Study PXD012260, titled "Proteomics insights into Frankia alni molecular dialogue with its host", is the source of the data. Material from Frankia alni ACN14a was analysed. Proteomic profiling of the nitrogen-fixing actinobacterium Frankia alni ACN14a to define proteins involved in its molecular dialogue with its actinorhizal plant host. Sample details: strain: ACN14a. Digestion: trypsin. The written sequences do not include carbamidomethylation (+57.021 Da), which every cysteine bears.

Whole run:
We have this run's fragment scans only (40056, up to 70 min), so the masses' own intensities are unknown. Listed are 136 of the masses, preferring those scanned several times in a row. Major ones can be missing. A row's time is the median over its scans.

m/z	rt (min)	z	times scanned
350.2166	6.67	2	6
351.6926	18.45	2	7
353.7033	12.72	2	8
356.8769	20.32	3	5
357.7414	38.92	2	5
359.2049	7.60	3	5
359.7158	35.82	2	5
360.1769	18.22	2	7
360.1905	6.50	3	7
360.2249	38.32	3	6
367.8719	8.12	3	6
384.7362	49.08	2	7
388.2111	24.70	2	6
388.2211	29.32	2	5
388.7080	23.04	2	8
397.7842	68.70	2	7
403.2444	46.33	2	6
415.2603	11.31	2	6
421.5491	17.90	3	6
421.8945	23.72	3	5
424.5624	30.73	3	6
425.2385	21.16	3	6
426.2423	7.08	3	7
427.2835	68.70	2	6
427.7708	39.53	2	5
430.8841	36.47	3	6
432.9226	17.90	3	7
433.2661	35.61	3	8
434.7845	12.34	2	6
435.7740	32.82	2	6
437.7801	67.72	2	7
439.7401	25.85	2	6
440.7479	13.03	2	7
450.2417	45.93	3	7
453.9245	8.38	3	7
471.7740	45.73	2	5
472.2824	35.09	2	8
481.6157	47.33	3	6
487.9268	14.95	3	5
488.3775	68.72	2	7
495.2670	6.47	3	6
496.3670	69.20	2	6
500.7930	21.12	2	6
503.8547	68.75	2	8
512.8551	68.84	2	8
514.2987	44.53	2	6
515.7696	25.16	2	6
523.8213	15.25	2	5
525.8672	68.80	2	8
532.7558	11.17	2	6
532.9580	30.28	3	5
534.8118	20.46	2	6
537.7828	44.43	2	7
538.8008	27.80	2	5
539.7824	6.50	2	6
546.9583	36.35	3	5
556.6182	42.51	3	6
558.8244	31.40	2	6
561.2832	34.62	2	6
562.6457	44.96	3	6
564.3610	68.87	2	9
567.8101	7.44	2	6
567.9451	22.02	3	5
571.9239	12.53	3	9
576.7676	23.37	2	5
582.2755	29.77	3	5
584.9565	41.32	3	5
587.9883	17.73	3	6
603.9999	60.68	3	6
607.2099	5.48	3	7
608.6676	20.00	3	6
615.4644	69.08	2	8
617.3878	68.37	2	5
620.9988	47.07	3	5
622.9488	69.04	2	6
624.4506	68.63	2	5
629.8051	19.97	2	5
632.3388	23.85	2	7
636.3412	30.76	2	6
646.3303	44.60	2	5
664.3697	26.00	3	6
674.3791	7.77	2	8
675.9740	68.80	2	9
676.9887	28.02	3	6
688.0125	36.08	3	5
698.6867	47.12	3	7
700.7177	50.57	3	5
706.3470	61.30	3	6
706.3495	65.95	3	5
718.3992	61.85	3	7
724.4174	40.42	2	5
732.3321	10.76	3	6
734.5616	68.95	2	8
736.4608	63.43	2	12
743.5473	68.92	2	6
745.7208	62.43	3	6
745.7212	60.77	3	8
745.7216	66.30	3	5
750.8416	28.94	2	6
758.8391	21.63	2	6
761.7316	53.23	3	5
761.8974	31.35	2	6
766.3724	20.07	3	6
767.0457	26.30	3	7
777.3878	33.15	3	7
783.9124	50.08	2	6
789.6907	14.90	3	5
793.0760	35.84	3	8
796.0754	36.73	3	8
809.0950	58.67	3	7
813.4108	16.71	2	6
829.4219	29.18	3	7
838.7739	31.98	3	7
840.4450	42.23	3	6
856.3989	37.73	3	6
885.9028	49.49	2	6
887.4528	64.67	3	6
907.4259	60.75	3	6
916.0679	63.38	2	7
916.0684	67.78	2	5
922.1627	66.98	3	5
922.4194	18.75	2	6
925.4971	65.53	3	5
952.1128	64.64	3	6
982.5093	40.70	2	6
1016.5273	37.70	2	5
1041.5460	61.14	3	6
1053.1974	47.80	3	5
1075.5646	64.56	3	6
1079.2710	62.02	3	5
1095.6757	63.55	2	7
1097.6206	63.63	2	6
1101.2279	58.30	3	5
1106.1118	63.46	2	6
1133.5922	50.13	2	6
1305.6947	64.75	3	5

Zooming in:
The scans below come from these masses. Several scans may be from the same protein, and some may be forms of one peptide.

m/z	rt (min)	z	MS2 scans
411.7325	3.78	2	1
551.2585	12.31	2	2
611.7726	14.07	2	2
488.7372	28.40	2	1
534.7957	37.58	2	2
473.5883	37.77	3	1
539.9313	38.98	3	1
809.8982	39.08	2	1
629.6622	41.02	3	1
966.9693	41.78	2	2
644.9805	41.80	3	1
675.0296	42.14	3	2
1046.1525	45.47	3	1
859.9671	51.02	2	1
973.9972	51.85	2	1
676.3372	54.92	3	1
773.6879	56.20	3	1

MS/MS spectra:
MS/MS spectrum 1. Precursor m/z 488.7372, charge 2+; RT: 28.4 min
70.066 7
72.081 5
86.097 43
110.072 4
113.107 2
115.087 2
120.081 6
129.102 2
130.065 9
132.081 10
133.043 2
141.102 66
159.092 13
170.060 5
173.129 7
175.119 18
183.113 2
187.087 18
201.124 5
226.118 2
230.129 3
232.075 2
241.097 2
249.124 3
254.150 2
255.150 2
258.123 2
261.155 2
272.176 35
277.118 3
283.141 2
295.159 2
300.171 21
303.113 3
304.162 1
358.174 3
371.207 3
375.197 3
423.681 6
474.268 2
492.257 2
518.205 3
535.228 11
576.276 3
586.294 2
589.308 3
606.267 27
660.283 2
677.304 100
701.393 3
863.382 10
Ions assigned:
| m/z | ion |
|---|---|
| 175.119 | y1 |
| 304.162 | y2 |
| 375.197 | y3 |
| 535.228 | y4 |
| 606.267 | y5 |
| 677.304 | y6 |
| 863.382 | y7 |
| 300.171 | b2 |
| 371.207 | b3 |
| 358.174 | y3-NH3 |
| 518.205 | y4-NH3 |
| 660.283 | y6-NH3 |
| 423.681 | y7-NH3 2+ |
| 272.176 | a2 |
| 230.129 | internal-WA-CO |
| 232.075 | internal-AC |
| 258.123 | internal-WA |
| 303.113 | internal-AAC |
| 86.097 | immonium L/I |
| 133.043 | immonium C(cam) |
| 159.092 | immonium W |
Candidate: LWAACAER, 99%
From: methionine--tRNA ligase (metG, Q0RS10)

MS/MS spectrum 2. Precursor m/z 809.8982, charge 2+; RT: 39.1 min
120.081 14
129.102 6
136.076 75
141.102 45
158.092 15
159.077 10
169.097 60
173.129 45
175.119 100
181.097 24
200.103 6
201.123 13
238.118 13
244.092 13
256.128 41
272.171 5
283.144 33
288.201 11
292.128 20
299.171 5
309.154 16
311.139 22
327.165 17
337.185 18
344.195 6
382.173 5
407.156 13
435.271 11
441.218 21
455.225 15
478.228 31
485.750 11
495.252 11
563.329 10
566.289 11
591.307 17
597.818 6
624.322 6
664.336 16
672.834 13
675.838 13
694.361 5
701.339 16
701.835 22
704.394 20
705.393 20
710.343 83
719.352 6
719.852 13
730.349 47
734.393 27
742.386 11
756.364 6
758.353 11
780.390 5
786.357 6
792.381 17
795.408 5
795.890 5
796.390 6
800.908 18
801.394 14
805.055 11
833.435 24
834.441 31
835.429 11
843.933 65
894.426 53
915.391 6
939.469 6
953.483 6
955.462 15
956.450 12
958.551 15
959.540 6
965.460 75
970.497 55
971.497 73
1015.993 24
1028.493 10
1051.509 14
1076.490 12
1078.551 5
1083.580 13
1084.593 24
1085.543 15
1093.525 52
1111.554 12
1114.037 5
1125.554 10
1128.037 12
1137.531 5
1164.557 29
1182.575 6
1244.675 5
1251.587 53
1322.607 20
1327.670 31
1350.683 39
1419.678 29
Ions assigned:
| m/z | ion |
|---|---|
| 175.119 | y1 |
| 478.228 | y4 |
| 591.307 | y5 |
| 704.394 | y6 |
| 833.435 | y7 |
| 970.497 | y8 |
| 485.750 | y8 2+ |
| 1083.580 | y9 |
| 292.128 | b2 |
| 407.156 | b3 |
| 158.092 | y1-NH3 |
| 597.818 | y10-NH3 2+ |
| 719.352 | y12-NH3 2+ |
| 136.076 | immonium Y |
| 705.393 | y6 M+1 |
| 719.852 | y12-NH3 2+ M+1 |
| 834.441 | y7 M+1 |
| 971.497 | y8 M+1 |
Candidate: YQDQLHELISTDR with an M+1 precursor, 65%; YQDQ[Deamidated]LHELISTDR, 30%
Deamidation and a 13C precursor both add about 1 Da.
From: methionine--tRNA ligase (metG, Q0RS10)

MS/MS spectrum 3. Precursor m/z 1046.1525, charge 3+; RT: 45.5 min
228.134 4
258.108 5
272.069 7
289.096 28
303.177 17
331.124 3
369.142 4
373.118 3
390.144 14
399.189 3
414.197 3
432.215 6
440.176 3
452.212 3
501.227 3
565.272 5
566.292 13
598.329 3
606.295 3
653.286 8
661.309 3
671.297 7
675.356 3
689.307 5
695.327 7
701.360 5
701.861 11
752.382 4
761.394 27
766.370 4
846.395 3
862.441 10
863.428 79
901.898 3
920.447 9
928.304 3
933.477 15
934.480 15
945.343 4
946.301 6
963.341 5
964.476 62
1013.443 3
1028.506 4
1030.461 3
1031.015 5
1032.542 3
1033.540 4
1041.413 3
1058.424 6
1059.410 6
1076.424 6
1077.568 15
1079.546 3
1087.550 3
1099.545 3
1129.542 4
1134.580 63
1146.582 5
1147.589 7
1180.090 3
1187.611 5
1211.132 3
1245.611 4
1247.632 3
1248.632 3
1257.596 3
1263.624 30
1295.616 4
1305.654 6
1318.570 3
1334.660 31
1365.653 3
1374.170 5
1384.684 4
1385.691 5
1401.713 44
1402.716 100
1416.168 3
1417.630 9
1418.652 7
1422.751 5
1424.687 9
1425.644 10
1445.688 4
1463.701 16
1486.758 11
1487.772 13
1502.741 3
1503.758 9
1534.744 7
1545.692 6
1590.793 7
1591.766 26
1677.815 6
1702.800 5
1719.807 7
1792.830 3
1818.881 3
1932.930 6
Ions assigned:
| m/z | ion |
|---|---|
| 566.292 | y4 |
| 695.327 | y5 |
| 766.370 | y6 |
| 863.428 | y7 |
| 432.215 | y7 2+ |
| 964.476 | y8 |
| 1077.568 | y9 |
| 1134.580 | y10 |
| 1263.624 | y11 |
| 1334.660 | y12 |
| 1463.701 | y13 |
| 1534.744 | y14 |
| 1591.766 | y15 |
| 1719.807 | y16 |
| 1818.881 | y17 |
| 1932.930 | y18 |
| 1031.015 | y19 2+ |
| 1087.550 | y20 2+ |
| 1180.090 | y22 2+ |
| 1374.170 | y26 2+ |
| 1424.687 | y27 2+ |
| 289.096 | b2 |
| 390.144 | b3 |
| 963.341 | b9 |
| 1076.424 | b10 |
| 1318.570 | b12 |
| 1417.630 | b13 |
| 1545.692 | b14 |
| 901.898 | b17 2+ |
| 1030.461 | b20 2+ |
| 846.395 | y7-NH3 |
| 1245.611 | y11-H2O |
| 1445.688 | y13-H2O |
| 1702.800 | y16-NH3 |
| 1365.653 | y26-NH3 2+ |
| 1416.168 | y27-NH3 2+ |
| 272.069 | b2-NH3 |
| 373.118 | b3-NH3 |
| 945.343 | b9-H2O |
| 1058.424 | b10-H2O |
| 1059.410 | b10-NH3 |
| 228.134 | internal-VQ |
| 258.108 | internal-GAE |
| 399.189 | internal-TPAE |
| 414.197 | internal-DNAL |
Candidate: CQTGTDDNALKNVQGAEAEGITPAEYVER, 99%
From: methionine--tRNA ligase (metG, Q0RS10)

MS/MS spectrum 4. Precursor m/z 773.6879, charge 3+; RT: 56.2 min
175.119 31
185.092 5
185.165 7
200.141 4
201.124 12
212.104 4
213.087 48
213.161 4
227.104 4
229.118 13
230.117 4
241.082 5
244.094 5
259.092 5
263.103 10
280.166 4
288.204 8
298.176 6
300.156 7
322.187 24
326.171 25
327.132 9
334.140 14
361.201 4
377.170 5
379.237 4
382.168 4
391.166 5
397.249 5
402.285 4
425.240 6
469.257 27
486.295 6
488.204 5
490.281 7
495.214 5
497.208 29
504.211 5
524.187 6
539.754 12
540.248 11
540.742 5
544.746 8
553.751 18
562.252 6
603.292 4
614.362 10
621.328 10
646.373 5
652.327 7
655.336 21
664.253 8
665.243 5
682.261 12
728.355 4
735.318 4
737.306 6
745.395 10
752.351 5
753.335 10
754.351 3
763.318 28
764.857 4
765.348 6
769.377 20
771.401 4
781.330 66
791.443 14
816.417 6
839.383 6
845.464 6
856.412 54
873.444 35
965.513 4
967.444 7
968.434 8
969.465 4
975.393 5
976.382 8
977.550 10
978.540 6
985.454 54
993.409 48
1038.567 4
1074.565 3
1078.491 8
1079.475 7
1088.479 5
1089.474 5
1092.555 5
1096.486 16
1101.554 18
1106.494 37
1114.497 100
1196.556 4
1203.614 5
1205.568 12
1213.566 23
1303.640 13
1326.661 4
Ions assigned:
| m/z | ion |
|---|---|
| 175.119 | y1 |
| 322.187 | y2 |
| 469.257 | y3 |
| 655.336 | y4 |
| 769.377 | y5 |
| 856.412 | y6 |
| 985.454 | y7 |
| 1114.497 | y8 |
| 1213.566 | y9 |
| 682.261 | b6 |
| 781.330 | b7 |
| 391.166 | b7 2+ |
| 993.409 | b9 |
| 497.208 | b9 2+ |
| 1106.494 | b10 |
| 553.751 | b10 2+ |
| 1205.568 | b11 |
| 752.351 | y5-NH3 |
| 839.383 | y6-NH3 |
| 967.444 | y7-H2O |
| 968.434 | y7-NH3 |
| 1096.486 | y8-H2O |
| 664.253 | b6-H2O |
| 763.318 | b7-H2O |
| 382.168 | b7-H2O 2+ |
| 975.393 | b9-H2O |
| 488.204 | b9-H2O 2+ |
| 1088.479 | b10-H2O |
| 544.746 | b10-H2O 2+ |
| 753.335 | a7 |
| 185.092 | internal-PD-CO |
| 185.165 | internal-LV-CO |
| 201.124 | internal-TV |
| 213.087 | internal-PD |
| 213.161 | internal-LV |
| 227.104 | internal-PE |
| 229.118 | internal-DL |
| 241.082 | internal-EE-H2O |
| 259.092 | internal-EE |
| 280.166 | internal-TVP-H2O |
| 298.176 | internal-TVP |
| 326.171 | internal-PDL |
| 425.240 | internal-VPDL |
| 1089.474 | b10-H2O M+1 |
Candidate: CPEHGTVPDLVEESNWFFR, 99%
From: methionine--tRNA ligase (metG, Q0RS10)

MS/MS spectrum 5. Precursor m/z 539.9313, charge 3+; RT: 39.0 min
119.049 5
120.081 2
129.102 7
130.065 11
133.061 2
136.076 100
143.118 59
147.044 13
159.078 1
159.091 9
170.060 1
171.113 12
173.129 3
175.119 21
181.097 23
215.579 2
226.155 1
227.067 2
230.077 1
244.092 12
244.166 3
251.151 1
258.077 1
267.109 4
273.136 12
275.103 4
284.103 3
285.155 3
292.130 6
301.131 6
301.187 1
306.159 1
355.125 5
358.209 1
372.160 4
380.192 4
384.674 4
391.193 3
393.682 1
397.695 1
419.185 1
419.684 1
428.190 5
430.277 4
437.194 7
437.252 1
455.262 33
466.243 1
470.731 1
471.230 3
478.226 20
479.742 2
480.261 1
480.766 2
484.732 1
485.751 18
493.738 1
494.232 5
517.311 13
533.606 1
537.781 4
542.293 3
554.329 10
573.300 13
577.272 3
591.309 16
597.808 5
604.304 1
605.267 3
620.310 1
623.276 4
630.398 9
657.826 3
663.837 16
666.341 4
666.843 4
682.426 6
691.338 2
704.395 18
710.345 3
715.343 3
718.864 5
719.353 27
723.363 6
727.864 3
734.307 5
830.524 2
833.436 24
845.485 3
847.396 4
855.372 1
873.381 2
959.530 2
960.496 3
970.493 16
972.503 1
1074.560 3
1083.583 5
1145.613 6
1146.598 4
Ions assigned:
| m/z | ion |
|---|---|
| 175.119 | y1 |
| 391.193 | y3 |
| 478.226 | y4 |
| 591.309 | y5 |
| 704.395 | y6 |
| 833.436 | y7 |
| 970.493 | y8 |
| 485.751 | y8 2+ |
| 1083.583 | y9 |
| 542.293 | y9 2+ |
| 663.837 | y11 2+ |
| 727.864 | y12 2+ |
| 292.130 | b2 |
| 573.300 | y5-H2O |
| 597.808 | y10-NH3 2+ |
| 718.864 | y12-H2O 2+ |
| 719.353 | y12-NH3 2+ |
| 275.103 | b2-NH3 |
| 384.674 | b6-NH3 2+ |
| 244.092 | internal-QD |
| 251.151 | internal-LH |
| 267.109 | internal-HE |
| 380.192 | internal-LHE |
| 494.232 | internal-DQLH |
| 136.076 | immonium Y |
Candidate: YQDQLHELISTDR, 99%
From: methionine--tRNA ligase (metG, Q0RS10)
Probably co-isolated: GINWADNYKVPGGPK, charge 3, m/z 539.28; its peaks: b2 171.113, y2 244.166, b3 285.155, y3 301.187, y4 358.209, y5 455.262, y6 554.329, y7 682.426, y8 845.485, y9 959.530, y10 1074.560

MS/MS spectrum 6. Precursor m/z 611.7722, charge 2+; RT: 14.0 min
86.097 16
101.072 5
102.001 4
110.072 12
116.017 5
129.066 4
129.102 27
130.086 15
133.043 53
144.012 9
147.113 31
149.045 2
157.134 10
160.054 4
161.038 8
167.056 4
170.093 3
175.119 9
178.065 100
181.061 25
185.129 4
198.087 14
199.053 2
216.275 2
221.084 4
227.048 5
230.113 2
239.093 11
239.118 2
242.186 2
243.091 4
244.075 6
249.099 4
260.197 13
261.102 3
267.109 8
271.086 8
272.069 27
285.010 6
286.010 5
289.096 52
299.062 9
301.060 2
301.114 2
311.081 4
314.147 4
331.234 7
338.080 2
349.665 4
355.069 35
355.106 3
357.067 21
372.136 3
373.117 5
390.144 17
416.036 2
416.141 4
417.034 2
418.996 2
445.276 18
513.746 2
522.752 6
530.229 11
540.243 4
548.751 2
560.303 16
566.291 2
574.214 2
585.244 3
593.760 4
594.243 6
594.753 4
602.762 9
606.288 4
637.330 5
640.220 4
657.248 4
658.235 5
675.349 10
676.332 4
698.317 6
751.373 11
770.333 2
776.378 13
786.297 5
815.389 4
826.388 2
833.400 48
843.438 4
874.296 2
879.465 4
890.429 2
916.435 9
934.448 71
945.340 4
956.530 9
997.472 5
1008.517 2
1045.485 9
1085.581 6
Ions assigned:
| m/z | ion |
|---|---|
| 147.113 | y1 |
| 260.197 | y2 |
| 331.234 | y3 |
| 445.276 | y4 |
| 560.303 | y5 |
| 776.378 | y7 |
| 833.400 | y8 |
| 934.448 | y9 |
| 289.096 | b2 |
| 390.144 | b3 |
| 129.102 | y1-H2O |
| 130.086 | y1-NH3 |
| 242.186 | y2-H2O |
| 815.389 | y8-H2O |
| 916.435 | y9-H2O |
| 1045.485 | y10-NH3 |
| 522.752 | y10-H2O 2+ |
| 271.086 | b2-H2O |
| 272.069 | b2-NH3 |
| 372.136 | b3-H2O |
| 373.117 | b3-NH3 |
| 874.296 | b8-H2O |
| 945.340 | b9-H2O |
| 133.043 | a1 |
| 261.102 | a2 |
| 602.762 | parent-H2O 2+ |
| 157.134 | internal-AL-CO |
| 185.129 | internal-AL |
| 230.113 | internal-QT |
| 301.114 | internal-DNA |
| 416.141 | internal-DDNA |
| 86.097 | immonium L/I |
| 101.072 | immonium Q |
Candidate: CQTGTDDNALK, 99%
From: methionine--tRNA ligase (metG, Q0RS10)

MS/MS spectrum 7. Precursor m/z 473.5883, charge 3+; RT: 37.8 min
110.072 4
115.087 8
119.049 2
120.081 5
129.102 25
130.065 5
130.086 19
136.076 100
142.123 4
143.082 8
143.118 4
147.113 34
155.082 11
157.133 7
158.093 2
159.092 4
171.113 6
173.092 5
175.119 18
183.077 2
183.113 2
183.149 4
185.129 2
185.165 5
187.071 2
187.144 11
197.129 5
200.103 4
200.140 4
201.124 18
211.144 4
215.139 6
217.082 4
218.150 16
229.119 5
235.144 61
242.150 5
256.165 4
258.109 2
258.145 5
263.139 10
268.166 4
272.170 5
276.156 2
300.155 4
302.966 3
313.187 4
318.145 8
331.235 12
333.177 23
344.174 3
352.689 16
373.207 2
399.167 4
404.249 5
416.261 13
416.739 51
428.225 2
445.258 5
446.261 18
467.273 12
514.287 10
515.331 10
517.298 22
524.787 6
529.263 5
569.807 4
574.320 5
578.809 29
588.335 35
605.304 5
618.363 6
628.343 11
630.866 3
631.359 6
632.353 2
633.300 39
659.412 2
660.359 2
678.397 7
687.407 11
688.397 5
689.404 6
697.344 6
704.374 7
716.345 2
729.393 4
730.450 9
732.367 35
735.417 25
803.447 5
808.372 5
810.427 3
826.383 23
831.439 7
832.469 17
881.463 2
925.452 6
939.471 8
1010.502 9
Ions assigned:
| m/z | ion |
|---|---|
| 147.113 | y1 |
| 218.150 | y2 |
| 331.235 | y3 |
| 446.261 | y4 |
| 729.393 | y6 |
| 514.287 | y9 2+ |
| 578.809 | y10 2+ |
| 628.343 | y11 2+ |
| 263.139 | b2 |
| 129.102 | y1-H2O |
| 130.086 | y1-NH3 |
| 200.140 | y2-H2O |
| 201.124 | y2-NH3 |
| 569.807 | y10-H2O 2+ |
| 235.144 | a2 |
| 300.155 | internal-VEA |
| 399.167 | internal-PWD |
| 428.225 | internal-EAAR |
| 136.076 | immonium Y |
| 159.092 | immonium W |
Candidate: YVEAARPWDLAK, 90%; AFREEVVAAIGEK, 5%
The fragments do not clearly separate these candidates.
From: methionine--tRNA ligase (metG, Q0RS10)

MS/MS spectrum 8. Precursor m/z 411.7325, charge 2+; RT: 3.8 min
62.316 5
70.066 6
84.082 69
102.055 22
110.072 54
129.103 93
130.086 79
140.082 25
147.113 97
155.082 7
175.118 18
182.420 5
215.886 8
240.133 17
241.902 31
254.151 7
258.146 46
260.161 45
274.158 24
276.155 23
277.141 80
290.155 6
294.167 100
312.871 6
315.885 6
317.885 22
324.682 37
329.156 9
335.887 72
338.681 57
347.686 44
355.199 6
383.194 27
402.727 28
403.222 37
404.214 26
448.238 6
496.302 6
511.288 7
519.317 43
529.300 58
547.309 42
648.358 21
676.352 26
Ions assigned:
| m/z | ion |
|---|---|
| 147.113 | y1 |
| 276.155 | y2 |
| 529.300 | y5 |
| 294.167 | b2 |
| 448.238 | b4 |
| 547.309 | b5 |
| 274.158 | b5 2+ |
| 676.352 | b6 |
| 338.681 | b6 2+ |
| 129.103 | y1-H2O |
| 130.086 | y1-NH3 |
| 258.146 | y2-H2O |
| 511.288 | y5-H2O |
| 277.141 | b2-NH3 |
| 519.317 | a5 |
| 648.358 | a6 |
| 402.727 | parent-H2O 2+ |
| 403.222 | parent-NH3 2+ |
| 155.082 | internal-PG |
| 254.151 | internal-PGV |
| 383.194 | internal-PGVE |
| 70.066 | immonium P |
| 84.082 | immonium K-NH3 |
| 102.055 | immonium E |
| 110.072 | immonium H |
Candidate: HRPGVEK, 95%
From: methionine--tRNA ligase (metG, Q0RS10)

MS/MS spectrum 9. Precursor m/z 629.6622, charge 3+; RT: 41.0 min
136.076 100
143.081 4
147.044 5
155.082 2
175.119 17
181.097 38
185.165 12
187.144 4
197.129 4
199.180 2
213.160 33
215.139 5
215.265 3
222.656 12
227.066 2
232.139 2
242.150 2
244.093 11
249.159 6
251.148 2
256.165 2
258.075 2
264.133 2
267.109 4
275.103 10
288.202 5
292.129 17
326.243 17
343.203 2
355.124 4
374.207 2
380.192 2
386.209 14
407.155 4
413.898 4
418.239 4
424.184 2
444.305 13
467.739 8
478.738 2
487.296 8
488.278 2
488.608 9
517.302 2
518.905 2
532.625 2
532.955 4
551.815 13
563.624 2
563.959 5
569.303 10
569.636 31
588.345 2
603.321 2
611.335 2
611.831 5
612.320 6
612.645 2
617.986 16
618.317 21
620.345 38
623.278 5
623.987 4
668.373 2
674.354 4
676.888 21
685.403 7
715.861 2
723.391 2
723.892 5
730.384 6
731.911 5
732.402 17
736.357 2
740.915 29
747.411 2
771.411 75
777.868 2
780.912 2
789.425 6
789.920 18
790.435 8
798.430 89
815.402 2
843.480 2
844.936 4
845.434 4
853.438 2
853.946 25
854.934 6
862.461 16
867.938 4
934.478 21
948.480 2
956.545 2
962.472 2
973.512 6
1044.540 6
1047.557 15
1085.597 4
Against scan 5, the neutral mass is about 269.19 Da heavier. Shared peaks include that scan's b2 and y1. Shifted by that mass, divided by the ion's charge: that scan's y4 to 747.411 (y6 here), y8 2+ to 620.345 (y10 2+ here), y9 2+ to 676.888 (y11 2+ here), y11 2+ to 798.430 (y13 2+ here), y12 2+ to 862.461 (y14 2+ here).
Ions assigned:
| m/z | ion |
|---|---|
| 175.119 | y1 |
| 288.202 | y2 |
| 444.305 | y3 |
| 222.656 | y3 2+ |
| 747.411 | y6 |
| 374.207 | y6 2+ |
| 487.296 | y8 2+ |
| 551.815 | y9 2+ |
| 620.345 | y10 2+ |
| 676.888 | y11 2+ |
| 740.915 | y12 2+ |
| 798.430 | y13 2+ |
| 532.625 | y13 3+ |
| 862.461 | y14 2+ |
| 292.129 | b2 |
| 407.155 | b3 |
| 730.384 | y6-NH3 |
| 956.545 | y8-NH3 |
| 1085.597 | y9-NH3 |
| 611.335 | y10-H2O 2+ |
| 611.831 | y10-NH3 2+ |
| 668.373 | y11-NH3 2+ |
| 731.911 | y12-H2O 2+ |
| 732.402 | y12-NH3 2+ |
| 789.425 | y13-H2O 2+ |
| 789.920 | y13-NH3 2+ |
| 853.946 | y14-NH3 2+ |
| 275.103 | b2-NH3 |
| 264.133 | a2 |
| 623.987 | parent-NH3 3+ |
| 242.150 | internal-QL |
| 244.093 | internal-QD |
| 251.148 | internal-LH |
| 267.109 | internal-HE |
| 380.192 | internal-LHE |
| 136.076 | immonium Y |
| 532.955 | y13 3+ M+1 |
Candidate: YQDQLHELISTDRLR, 99%
From: methionine--tRNA ligase (metG, Q0RS10)

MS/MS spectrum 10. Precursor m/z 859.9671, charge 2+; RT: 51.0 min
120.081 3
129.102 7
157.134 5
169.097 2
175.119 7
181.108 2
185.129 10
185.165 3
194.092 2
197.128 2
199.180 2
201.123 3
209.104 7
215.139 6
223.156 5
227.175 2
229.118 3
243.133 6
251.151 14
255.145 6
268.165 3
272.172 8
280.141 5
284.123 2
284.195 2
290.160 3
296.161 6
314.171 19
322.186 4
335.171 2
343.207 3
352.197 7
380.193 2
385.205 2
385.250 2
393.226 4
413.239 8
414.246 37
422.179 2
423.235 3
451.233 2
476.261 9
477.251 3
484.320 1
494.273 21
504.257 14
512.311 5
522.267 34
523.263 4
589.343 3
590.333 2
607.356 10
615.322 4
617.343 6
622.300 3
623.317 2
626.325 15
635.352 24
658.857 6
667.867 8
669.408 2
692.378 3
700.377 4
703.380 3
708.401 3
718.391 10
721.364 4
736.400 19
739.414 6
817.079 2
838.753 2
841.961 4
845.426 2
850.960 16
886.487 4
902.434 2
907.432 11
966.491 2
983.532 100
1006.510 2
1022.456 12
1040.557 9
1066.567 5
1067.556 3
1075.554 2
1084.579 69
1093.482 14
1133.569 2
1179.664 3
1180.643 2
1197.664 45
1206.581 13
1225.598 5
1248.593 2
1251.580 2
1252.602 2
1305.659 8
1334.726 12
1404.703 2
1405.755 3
Ions assigned:
| m/z | ion |
|---|---|
| 175.119 | y1 |
| 272.172 | y2 |
| 343.207 | y3 |
| 414.246 | y4 |
| 626.325 | y6 |
| 739.414 | y7 |
| 886.487 | y8 |
| 983.532 | y9 |
| 1084.579 | y10 |
| 1197.664 | y11 |
| 1334.726 | y12 |
| 667.867 | y12 2+ |
| 1405.755 | y13 |
| 703.380 | y13 2+ |
| 243.133 | b2 |
| 314.171 | b3 |
| 385.205 | b4 |
| 522.267 | b5 |
| 635.352 | b6 |
| 736.400 | b7 |
| 255.145 | y2-NH3 |
| 1066.567 | y10-H2O |
| 1067.556 | y10-NH3 |
| 1179.664 | y11-H2O |
| 1180.643 | y11-NH3 |
| 590.333 | y11-H2O 2+ |
| 658.857 | y12-H2O 2+ |
| 296.161 | b3-H2O |
| 504.257 | b5-H2O |
| 617.343 | b6-H2O |
| 718.391 | b7-H2O |
| 215.139 | a2 |
| 494.273 | a5 |
| 607.356 | a6 |
| 708.401 | a7 |
| 850.960 | parent-H2O 2+ |
| 157.134 | internal-LA-CO |
| 169.097 | internal-AP |
| 181.108 | internal-AH-CO |
| 185.129 | internal-LA |
| 209.104 | internal-AH |
| 223.156 | internal-HL-CO |
| 251.151 | internal-HL |
| 280.141 | internal-AAH |
| 284.123 | internal-PDA |
| 322.186 | internal-AHL |
| 352.197 | internal-HLT |
| 393.226 | internal-LAAH |
| 423.235 | internal-AHLT |
| 120.081 | immonium F |
Candidate: ELAAHLTPFLPDAAPR, 99%
From: methionine--tRNA ligase (metG, Q0RS10)

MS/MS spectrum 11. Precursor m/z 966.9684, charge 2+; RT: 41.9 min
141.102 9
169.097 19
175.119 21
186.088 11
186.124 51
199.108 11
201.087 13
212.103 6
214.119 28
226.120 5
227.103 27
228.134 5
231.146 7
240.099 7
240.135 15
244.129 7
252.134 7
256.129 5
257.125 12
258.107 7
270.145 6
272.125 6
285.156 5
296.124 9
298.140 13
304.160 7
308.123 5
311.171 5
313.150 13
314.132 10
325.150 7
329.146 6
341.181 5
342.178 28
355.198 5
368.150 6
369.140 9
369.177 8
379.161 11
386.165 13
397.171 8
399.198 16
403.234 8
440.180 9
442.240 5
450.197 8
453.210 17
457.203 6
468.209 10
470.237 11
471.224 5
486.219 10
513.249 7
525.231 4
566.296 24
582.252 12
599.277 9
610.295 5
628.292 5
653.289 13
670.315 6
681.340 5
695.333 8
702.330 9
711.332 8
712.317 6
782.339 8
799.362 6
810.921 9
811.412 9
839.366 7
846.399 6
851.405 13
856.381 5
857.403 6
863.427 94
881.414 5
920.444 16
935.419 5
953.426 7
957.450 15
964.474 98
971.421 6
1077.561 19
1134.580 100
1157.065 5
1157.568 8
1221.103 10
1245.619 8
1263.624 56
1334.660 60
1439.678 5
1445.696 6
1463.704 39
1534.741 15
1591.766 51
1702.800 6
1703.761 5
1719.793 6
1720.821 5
Against scan 3, this peptide measures about 1203.51 Da lighter. The peaks in common include scan 3's y8, y9, y10, y11, y12, y13, y14 and y15. Moved by the same mass: scan 3's b13 to 214.119 (b2 here), b14 to 342.178 (b3 here).
Ions assigned:
| m/z | ion |
|---|---|
| 175.119 | y1 |
| 304.160 | y2 |
| 403.234 | y3 |
| 566.296 | y4 |
| 695.333 | y5 |
| 863.427 | y7 |
| 964.474 | y8 |
| 1077.561 | y9 |
| 1134.580 | y10 |
| 1263.624 | y11 |
| 1334.660 | y12 |
| 1463.704 | y13 |
| 1534.741 | y14 |
| 1591.766 | y15 |
| 214.119 | b2 |
| 342.178 | b3 |
| 399.198 | b4 |
| 470.237 | b5 |
| 599.277 | b6 |
| 670.315 | b7 |
| 799.362 | b8 |
| 856.381 | b9 |
| 846.399 | y7-NH3 |
| 1245.619 | y11-H2O |
| 1445.696 | y13-H2O |
| 1702.800 | y16-NH3 |
| 851.405 | y16-H2O 2+ |
| 325.150 | b3-NH3 |
| 453.210 | b5-NH3 |
| 582.252 | b6-NH3 |
| 653.289 | b7-NH3 |
| 782.339 | b8-NH3 |
| 186.124 | a2 |
| 442.240 | a5 |
| 141.102 | internal-PA-CO |
| 169.097 | internal-PA |
| 186.088 | internal-QG |
| 199.108 | internal-TP |
| 201.087 | internal-AE |
| 228.134 | internal-VQ |
| 240.099 | internal-GAE-H2O |
| 252.134 | internal-TPA-H2O |
| 257.125 | internal-QGA |
| 258.107 | internal-GAE |
| 270.145 | internal-TPA |
| 272.125 | internal-AEA |
| 285.156 | internal-VQG |
| 298.140 | internal-PAE |
| 329.146 | internal-GAEA |
| 386.165 | internal-QGAE |
Candidate: NVQGAEAEGITPAEYVER, 99%
From: methionine--tRNA ligase (metG, Q0RS10)

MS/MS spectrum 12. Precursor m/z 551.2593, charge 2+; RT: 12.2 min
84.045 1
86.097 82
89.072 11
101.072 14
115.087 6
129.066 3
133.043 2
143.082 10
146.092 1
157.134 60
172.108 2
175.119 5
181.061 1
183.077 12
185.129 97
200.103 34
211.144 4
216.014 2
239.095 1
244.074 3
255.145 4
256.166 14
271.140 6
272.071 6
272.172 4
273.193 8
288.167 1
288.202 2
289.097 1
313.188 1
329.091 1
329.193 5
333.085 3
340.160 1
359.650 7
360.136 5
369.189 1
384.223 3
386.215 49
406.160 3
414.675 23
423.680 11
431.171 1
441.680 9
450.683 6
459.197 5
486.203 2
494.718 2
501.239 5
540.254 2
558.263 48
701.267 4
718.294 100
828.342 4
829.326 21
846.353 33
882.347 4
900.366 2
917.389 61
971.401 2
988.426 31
Ions assigned:
| m/z | ion |
|---|---|
| 175.119 | y1 |
| 272.172 | y2 |
| 329.193 | y3 |
| 386.215 | y4 |
| 501.239 | y5 |
| 558.263 | y6 |
| 718.294 | y7 |
| 359.650 | y7 2+ |
| 846.353 | y8 |
| 423.680 | y8 2+ |
| 917.389 | y9 |
| 459.197 | y9 2+ |
| 988.426 | y10 |
| 494.718 | y10 2+ |
| 185.129 | b2 |
| 256.166 | b3 |
| 384.223 | b4 |
| 255.145 | y2-NH3 |
| 369.189 | y4-NH3 |
| 540.254 | y6-H2O |
| 701.267 | y7-NH3 |
| 828.342 | y8-H2O |
| 829.326 | y8-NH3 |
| 414.675 | y8-H2O 2+ |
| 900.366 | y9-NH3 |
| 450.683 | y9-NH3 2+ |
| 971.401 | y10-NH3 |
| 486.203 | y10-NH3 2+ |
| 157.134 | a2 |
| 115.087 | internal-AA-CO |
| 143.082 | internal-AA |
| 172.108 | internal-AQ-CO |
| 200.103 | internal-AQ |
| 271.140 | internal-AAQ |
| 289.097 | internal-QC |
| 333.085 | internal-CGD |
| 360.136 | internal-AQC |
| 431.171 | internal-AAQC |
| 84.045 | immonium Q-NH3 |
| 86.097 | immonium L/I |
| 101.072 | immonium Q |
| 133.043 | immonium C(cam) |
Candidate: IAAQCGDGGPR, 99%
From: methionine--tRNA ligase (metG, Q0RS10)

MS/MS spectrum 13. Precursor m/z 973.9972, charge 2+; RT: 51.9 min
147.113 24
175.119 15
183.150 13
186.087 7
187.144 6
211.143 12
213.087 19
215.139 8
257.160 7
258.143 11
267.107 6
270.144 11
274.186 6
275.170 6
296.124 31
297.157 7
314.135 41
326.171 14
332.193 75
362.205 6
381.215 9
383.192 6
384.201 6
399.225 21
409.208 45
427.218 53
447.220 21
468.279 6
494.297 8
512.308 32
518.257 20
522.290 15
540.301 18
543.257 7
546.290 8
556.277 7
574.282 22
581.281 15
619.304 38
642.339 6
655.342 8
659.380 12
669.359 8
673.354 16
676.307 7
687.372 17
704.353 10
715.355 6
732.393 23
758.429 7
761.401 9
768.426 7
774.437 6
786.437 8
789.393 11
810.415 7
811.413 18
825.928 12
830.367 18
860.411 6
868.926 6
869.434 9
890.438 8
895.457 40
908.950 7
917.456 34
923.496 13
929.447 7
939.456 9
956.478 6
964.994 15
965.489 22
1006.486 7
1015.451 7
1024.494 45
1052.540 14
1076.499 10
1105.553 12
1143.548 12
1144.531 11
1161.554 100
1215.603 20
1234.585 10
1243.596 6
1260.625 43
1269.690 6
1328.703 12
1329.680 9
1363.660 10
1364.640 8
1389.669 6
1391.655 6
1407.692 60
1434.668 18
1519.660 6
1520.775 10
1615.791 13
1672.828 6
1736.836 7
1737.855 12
Ions assigned:
| m/z | ion |
|---|---|
| 147.113 | y1 |
| 275.170 | y2 |
| 332.193 | y3 |
| 447.220 | y4 |
| 518.257 | y5 |
| 619.304 | y6 |
| 732.393 | y7 |
| 895.457 | y8 |
| 1024.494 | y9 |
| 1161.554 | y10 |
| 581.281 | y10 2+ |
| 1260.625 | y11 |
| 1407.692 | y12 |
| 704.353 | y12 2+ |
| 1520.775 | y13 |
| 811.413 | y14 2+ |
| 1736.836 | y15 |
| 868.926 | y15 2+ |
| 917.456 | y16 2+ |
| 211.143 | b2 |
| 326.171 | b3 |
| 427.218 | b4 |
| 540.301 | b5 |
| 687.372 | b6 |
| 786.437 | b7 |
| 923.496 | b8 |
| 1052.540 | b9 |
| 1215.603 | b10 |
| 1328.703 | b11 |
| 1615.791 | b14 |
| 1672.828 | b15 |
| 257.160 | y2-H2O |
| 258.143 | y2-NH3 |
| 715.355 | y7-NH3 |
| 1006.486 | y9-H2O |
| 1143.548 | y10-H2O |
| 1144.531 | y10-NH3 |
| 1243.596 | y11-NH3 |
| 1389.669 | y12-H2O |
| 860.411 | y15-NH3 2+ |
| 908.950 | y16-NH3 2+ |
| 409.208 | b4-H2O |
| 522.290 | b5-H2O |
| 669.359 | b6-H2O |
| 768.426 | b7-H2O |
| 183.150 | a2 |
| 399.225 | a4 |
| 512.308 | a5 |
| 659.380 | a6 |
| 964.994 | parent-H2O 2+ |
| 965.489 | parent-NH3 2+ |
| 186.087 | internal-GQ |
| 187.144 | internal-TI-CO |
| 213.087 | internal-PD |
| 215.139 | internal-TI |
| 267.107 | internal-HE |
| 296.124 | internal-PDT-H2O |
| 314.135 | internal-PDT |
| 362.205 | internal-TIF |
| 384.201 | internal-FVH |
| 543.257 | internal-HEYL |
| 673.354 | internal-PDTIFV |
| 869.434 | y15 2+ M+1 |
Candidate: LPDTIFVHEYLTADGQK, 99%
From: methionine--tRNA ligase (metG, Q0RS10)

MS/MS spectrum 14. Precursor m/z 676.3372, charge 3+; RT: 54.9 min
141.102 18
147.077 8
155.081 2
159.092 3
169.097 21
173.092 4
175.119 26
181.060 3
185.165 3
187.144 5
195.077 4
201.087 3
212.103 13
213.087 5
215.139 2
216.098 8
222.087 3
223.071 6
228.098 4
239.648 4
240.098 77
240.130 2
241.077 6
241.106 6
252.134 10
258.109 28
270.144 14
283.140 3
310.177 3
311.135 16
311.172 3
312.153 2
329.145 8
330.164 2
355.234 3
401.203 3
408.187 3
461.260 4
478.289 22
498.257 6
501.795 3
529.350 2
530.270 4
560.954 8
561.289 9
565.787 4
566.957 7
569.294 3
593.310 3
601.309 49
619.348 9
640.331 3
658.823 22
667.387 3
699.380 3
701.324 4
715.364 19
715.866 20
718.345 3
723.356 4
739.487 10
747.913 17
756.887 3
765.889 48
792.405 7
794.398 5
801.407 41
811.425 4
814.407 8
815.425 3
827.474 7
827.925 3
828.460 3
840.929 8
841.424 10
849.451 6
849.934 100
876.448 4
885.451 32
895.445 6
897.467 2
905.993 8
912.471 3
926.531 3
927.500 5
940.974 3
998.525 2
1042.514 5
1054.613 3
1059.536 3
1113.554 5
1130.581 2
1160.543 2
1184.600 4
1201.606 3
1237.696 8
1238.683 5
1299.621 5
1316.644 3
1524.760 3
Ions assigned:
| m/z | ion |
|---|---|
| 175.119 | y1 |
| 478.289 | y3 |
| 239.648 | y3 2+ |
| 593.310 | y4 |
| 811.425 | y6 |
| 912.471 | y7 |
| 1059.536 | y8 |
| 530.270 | y8 2+ |
| 1130.581 | y9 |
| 565.787 | y9 2+ |
| 1201.606 | y10 |
| 601.309 | y10 2+ |
| 1316.644 | y11 |
| 658.823 | y11 2+ |
| 715.364 | y12 2+ |
| 765.889 | y13 2+ |
| 801.407 | y14 2+ |
| 849.934 | y15 2+ |
| 566.957 | y15 3+ |
| 885.451 | y16 2+ |
| 258.109 | b2 |
| 329.145 | b3 |
| 461.260 | y3-NH3 |
| 723.356 | y5-NH3 |
| 794.398 | y6-NH3 |
| 895.445 | y7-NH3 |
| 1042.514 | y8-NH3 |
| 1113.554 | y9-NH3 |
| 1299.621 | y11-NH3 |
| 756.887 | y13-H2O 2+ |
| 792.405 | y14-H2O 2+ |
| 840.929 | y15-H2O 2+ |
| 841.424 | y15-NH3 2+ |
| 876.448 | y16-H2O 2+ |
| 940.974 | y17-NH3 2+ |
| 240.098 | b2-H2O |
| 311.135 | b3-H2O |
| 408.187 | b4-H2O |
| 141.102 | internal-AP-CO |
| 155.081 | internal-AT-H2O |
| 169.097 | internal-AP |
| 173.092 | internal-AT |
| 187.144 | internal-TI-CO |
| 215.139 | internal-TI |
| 252.134 | internal-PAT-H2O |
| 270.144 | internal-PAT |
| 312.153 | internal-TID-H2O |
| 330.164 | internal-TID |
| 401.203 | internal-ATID |
| 498.257 | internal-PATID |
| 569.294 | internal-PATIDA |
| 715.866 | y12 2+ M+1 |
Candidate: EQAPATIDAAFTAFDFRR, 99%
From: methionine--tRNA ligase (metG, Q0RS10)

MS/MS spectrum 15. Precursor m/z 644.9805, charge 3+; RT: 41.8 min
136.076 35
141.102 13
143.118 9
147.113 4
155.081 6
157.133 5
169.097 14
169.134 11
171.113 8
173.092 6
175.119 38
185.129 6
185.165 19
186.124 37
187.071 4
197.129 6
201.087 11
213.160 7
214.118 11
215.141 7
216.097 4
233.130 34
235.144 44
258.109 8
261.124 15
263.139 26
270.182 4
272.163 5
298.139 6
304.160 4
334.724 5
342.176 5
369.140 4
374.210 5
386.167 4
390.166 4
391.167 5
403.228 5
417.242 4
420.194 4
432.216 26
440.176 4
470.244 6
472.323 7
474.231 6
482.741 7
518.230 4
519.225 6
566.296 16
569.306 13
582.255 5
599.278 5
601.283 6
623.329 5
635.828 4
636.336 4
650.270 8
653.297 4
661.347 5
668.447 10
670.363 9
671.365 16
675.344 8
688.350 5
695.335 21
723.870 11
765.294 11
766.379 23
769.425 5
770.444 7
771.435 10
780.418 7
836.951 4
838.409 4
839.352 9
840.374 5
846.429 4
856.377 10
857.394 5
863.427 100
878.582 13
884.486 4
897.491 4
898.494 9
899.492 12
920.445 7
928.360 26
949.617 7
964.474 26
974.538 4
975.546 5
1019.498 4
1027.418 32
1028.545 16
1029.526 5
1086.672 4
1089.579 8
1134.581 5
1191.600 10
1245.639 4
The same neutral mass as scan 11, at another charge and at about the same time. Recurring here: that scan's y1, y2, y3, y4, y5, y7, y8 and y10.
Ions assigned:
| m/z | ion |
|---|---|
| 175.119 | y1 |
| 304.160 | y2 |
| 403.228 | y3 |
| 566.296 | y4 |
| 695.335 | y5 |
| 766.379 | y6 |
| 863.427 | y7 |
| 432.216 | y7 2+ |
| 964.474 | y8 |
| 482.741 | y8 2+ |
| 1134.581 | y10 |
| 214.118 | b2 |
| 342.176 | b3 |
| 599.278 | b6 |
| 856.377 | b9 |
| 474.231 | y8-NH3 2+ |
| 582.255 | b6-NH3 |
| 653.297 | b7-NH3 |
| 839.352 | b9-NH3 |
| 186.124 | a2 |
| 258.109 | internal-GAE |
| 272.163 | internal-GIT |
| 298.139 | internal-PAE |
| 386.167 | internal-QGAE |
| 136.076 | immonium Y |
Candidate: NVQGAEAEGITPAEYVER, 99%
From: methionine--tRNA ligase (metG, Q0RS10)

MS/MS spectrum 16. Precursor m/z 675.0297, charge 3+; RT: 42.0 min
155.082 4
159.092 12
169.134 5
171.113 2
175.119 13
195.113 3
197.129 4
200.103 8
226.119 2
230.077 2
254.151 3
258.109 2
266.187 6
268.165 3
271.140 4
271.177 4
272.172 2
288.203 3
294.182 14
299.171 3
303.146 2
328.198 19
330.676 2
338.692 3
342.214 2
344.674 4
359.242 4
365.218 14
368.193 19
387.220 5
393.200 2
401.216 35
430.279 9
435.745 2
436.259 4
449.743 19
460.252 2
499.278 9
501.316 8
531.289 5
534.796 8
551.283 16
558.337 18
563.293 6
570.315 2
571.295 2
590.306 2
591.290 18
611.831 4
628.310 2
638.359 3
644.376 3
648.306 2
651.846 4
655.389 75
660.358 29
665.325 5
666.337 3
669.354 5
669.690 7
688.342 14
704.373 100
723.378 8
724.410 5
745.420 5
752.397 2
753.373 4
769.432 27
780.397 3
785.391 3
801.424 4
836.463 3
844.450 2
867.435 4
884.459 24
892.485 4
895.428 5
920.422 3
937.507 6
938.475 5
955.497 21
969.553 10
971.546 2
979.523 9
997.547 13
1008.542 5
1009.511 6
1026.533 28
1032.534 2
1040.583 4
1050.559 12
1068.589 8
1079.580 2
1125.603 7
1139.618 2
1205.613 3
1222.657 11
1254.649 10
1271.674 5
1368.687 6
Ions assigned:
| m/z | ion |
|---|---|
| 175.119 | y1 |
| 288.203 | y2 |
| 359.242 | y3 |
| 430.279 | y4 |
| 501.316 | y5 |
| 558.337 | y6 |
| 655.389 | y7 |
| 328.198 | y7 2+ |
| 769.432 | y8 |
| 884.459 | y9 |
| 955.497 | y10 |
| 1026.533 | y11 |
| 1125.603 | y12 |
| 1222.657 | y13 |
| 611.831 | y13 2+ |
| 660.358 | y14 2+ |
| 591.290 | b5 |
| 704.373 | b6 |
| 801.424 | b7 |
| 401.216 | b7 2+ |
| 449.743 | b8 2+ |
| 997.547 | b9 |
| 499.278 | b9 2+ |
| 1068.589 | b10 |
| 534.796 | b10 2+ |
| 1139.618 | b11 |
| 570.315 | b11 2+ |
| 1254.649 | b12 |
| 1368.687 | b13 |
| 271.177 | y2-NH3 |
| 342.214 | y3-NH3 |
| 638.359 | y7-NH3 |
| 867.435 | y9-NH3 |
| 938.475 | y10-NH3 |
| 1009.511 | y11-NH3 |
| 651.846 | y14-NH3 2+ |
| 303.146 | b2-NH3 |
| 753.373 | b15-NH3 2+ |
| 563.293 | a5 |
| 969.553 | a9 |
| 1040.583 | a10 |
| 669.354 | parent-NH3 3+ |
| 155.082 | internal-PG |
| 169.134 | internal-PV-CO |
| 171.113 | internal-VA |
| 195.113 | internal-PP |
| 197.129 | internal-PV |
| 200.103 | internal-GAA |
| 226.119 | internal-PGA |
| 230.077 | internal-DN |
| 258.109 | internal-AAD |
| 268.165 | internal-PVA |
| 271.140 | internal-GAAA |
| 294.182 | internal-PPV |
| 365.218 | internal-PPVA |
| 368.193 | internal-PGAAA |
| 436.259 | internal-PPVAA |
| 551.283 | internal-PPVAAD |
| 669.690 | parent-NH3 3+ M+1 |
Candidate: YRDGVIPPVAADNPGAAALR, 99%
From: methionine--tRNA ligase (metG, Q0RS10)

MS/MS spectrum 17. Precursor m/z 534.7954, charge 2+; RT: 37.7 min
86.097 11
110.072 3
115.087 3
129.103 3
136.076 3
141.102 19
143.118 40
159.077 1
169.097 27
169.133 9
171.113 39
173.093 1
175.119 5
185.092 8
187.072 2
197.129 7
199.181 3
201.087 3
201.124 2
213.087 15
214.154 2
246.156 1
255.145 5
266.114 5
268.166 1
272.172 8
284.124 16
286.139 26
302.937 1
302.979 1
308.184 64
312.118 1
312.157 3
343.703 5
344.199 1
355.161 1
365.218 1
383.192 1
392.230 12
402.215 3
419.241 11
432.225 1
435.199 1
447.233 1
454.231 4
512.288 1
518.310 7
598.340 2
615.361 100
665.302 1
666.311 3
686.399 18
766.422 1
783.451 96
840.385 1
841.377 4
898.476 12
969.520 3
Ions assigned:
| m/z | ion |
|---|---|
| 175.119 | y1 |
| 272.172 | y2 |
| 419.241 | y3 |
| 518.310 | y4 |
| 615.361 | y5 |
| 308.184 | y5 2+ |
| 686.399 | y6 |
| 343.703 | y6 2+ |
| 783.451 | y7 |
| 392.230 | y7 2+ |
| 898.476 | y8 |
| 969.520 | y9 |
| 171.113 | b2 |
| 286.139 | b3 |
| 383.192 | b4 |
| 454.231 | b5 |
| 255.145 | y2-NH3 |
| 402.215 | y3-NH3 |
| 598.340 | y5-NH3 |
| 766.422 | y7-NH3 |
| 143.118 | a2 |
| 141.102 | internal-PA-CO |
| 159.077 | internal-AD-CO |
| 169.097 | internal-PA |
| 169.133 | internal-PV-CO |
| 185.092 | internal-DP-CO |
| 187.072 | internal-AD |
| 197.129 | internal-PV |
| 213.087 | internal-DP |
| 268.166 | internal-APV |
| 284.124 | internal-ADP |
| 344.199 | internal-PVF |
| 355.161 | internal-ADPA |
| 365.218 | internal-PAPV |
| 512.288 | internal-PAPVF |
Candidate: VADPAPVFPR, 99%
From: methionine--tRNA ligase (metG, Q0RS10)

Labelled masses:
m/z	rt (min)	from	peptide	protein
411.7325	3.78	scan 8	HRPGVEK	metG
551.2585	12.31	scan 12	IAAQCGDGGPR	metG
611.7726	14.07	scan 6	CQTGTDDNALK	metG
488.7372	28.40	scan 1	LWAACAER	metG
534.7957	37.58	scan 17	VADPAPVFPR	metG
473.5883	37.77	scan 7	YVEAARPWDLAK	metG
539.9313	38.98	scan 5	YQDQLHELISTDR	metG
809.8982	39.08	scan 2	YQDQLHELISTDR with an M+1 precursor (uncertain)	metG
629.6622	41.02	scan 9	YQDQLHELISTDRLR	metG
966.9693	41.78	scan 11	NVQGAEAEGITPAEYVER	metG
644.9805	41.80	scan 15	NVQGAEAEGITPAEYVER	metG
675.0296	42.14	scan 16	YRDGVIPPVAADNPGAAALR	metG
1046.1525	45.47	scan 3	CQTGTDDNALKNVQGAEAEGITPAEYVER	metG
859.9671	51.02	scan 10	ELAAHLTPFLPDAAPR	metG
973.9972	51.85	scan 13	LPDTIFVHEYLTADGQK	metG
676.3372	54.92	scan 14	EQAPATIDAAFTAFDFRR	metG
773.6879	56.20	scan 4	CPEHGTVPDLVEESNWFFR	metG

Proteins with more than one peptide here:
- Scans 1, 2, 3, 4, 5, 6, 7, 8, 9, 10, 11, 12, 13, 14, 15, 16 and 17: 15 peptides of methionine--tRNA ligase (metG, Q0RS10). These scans cover residues 44-72, 100-114, 144-162, 166-180, 285-301, 371-390, 394-411, 426-437 and 462-498 of its 503 residues.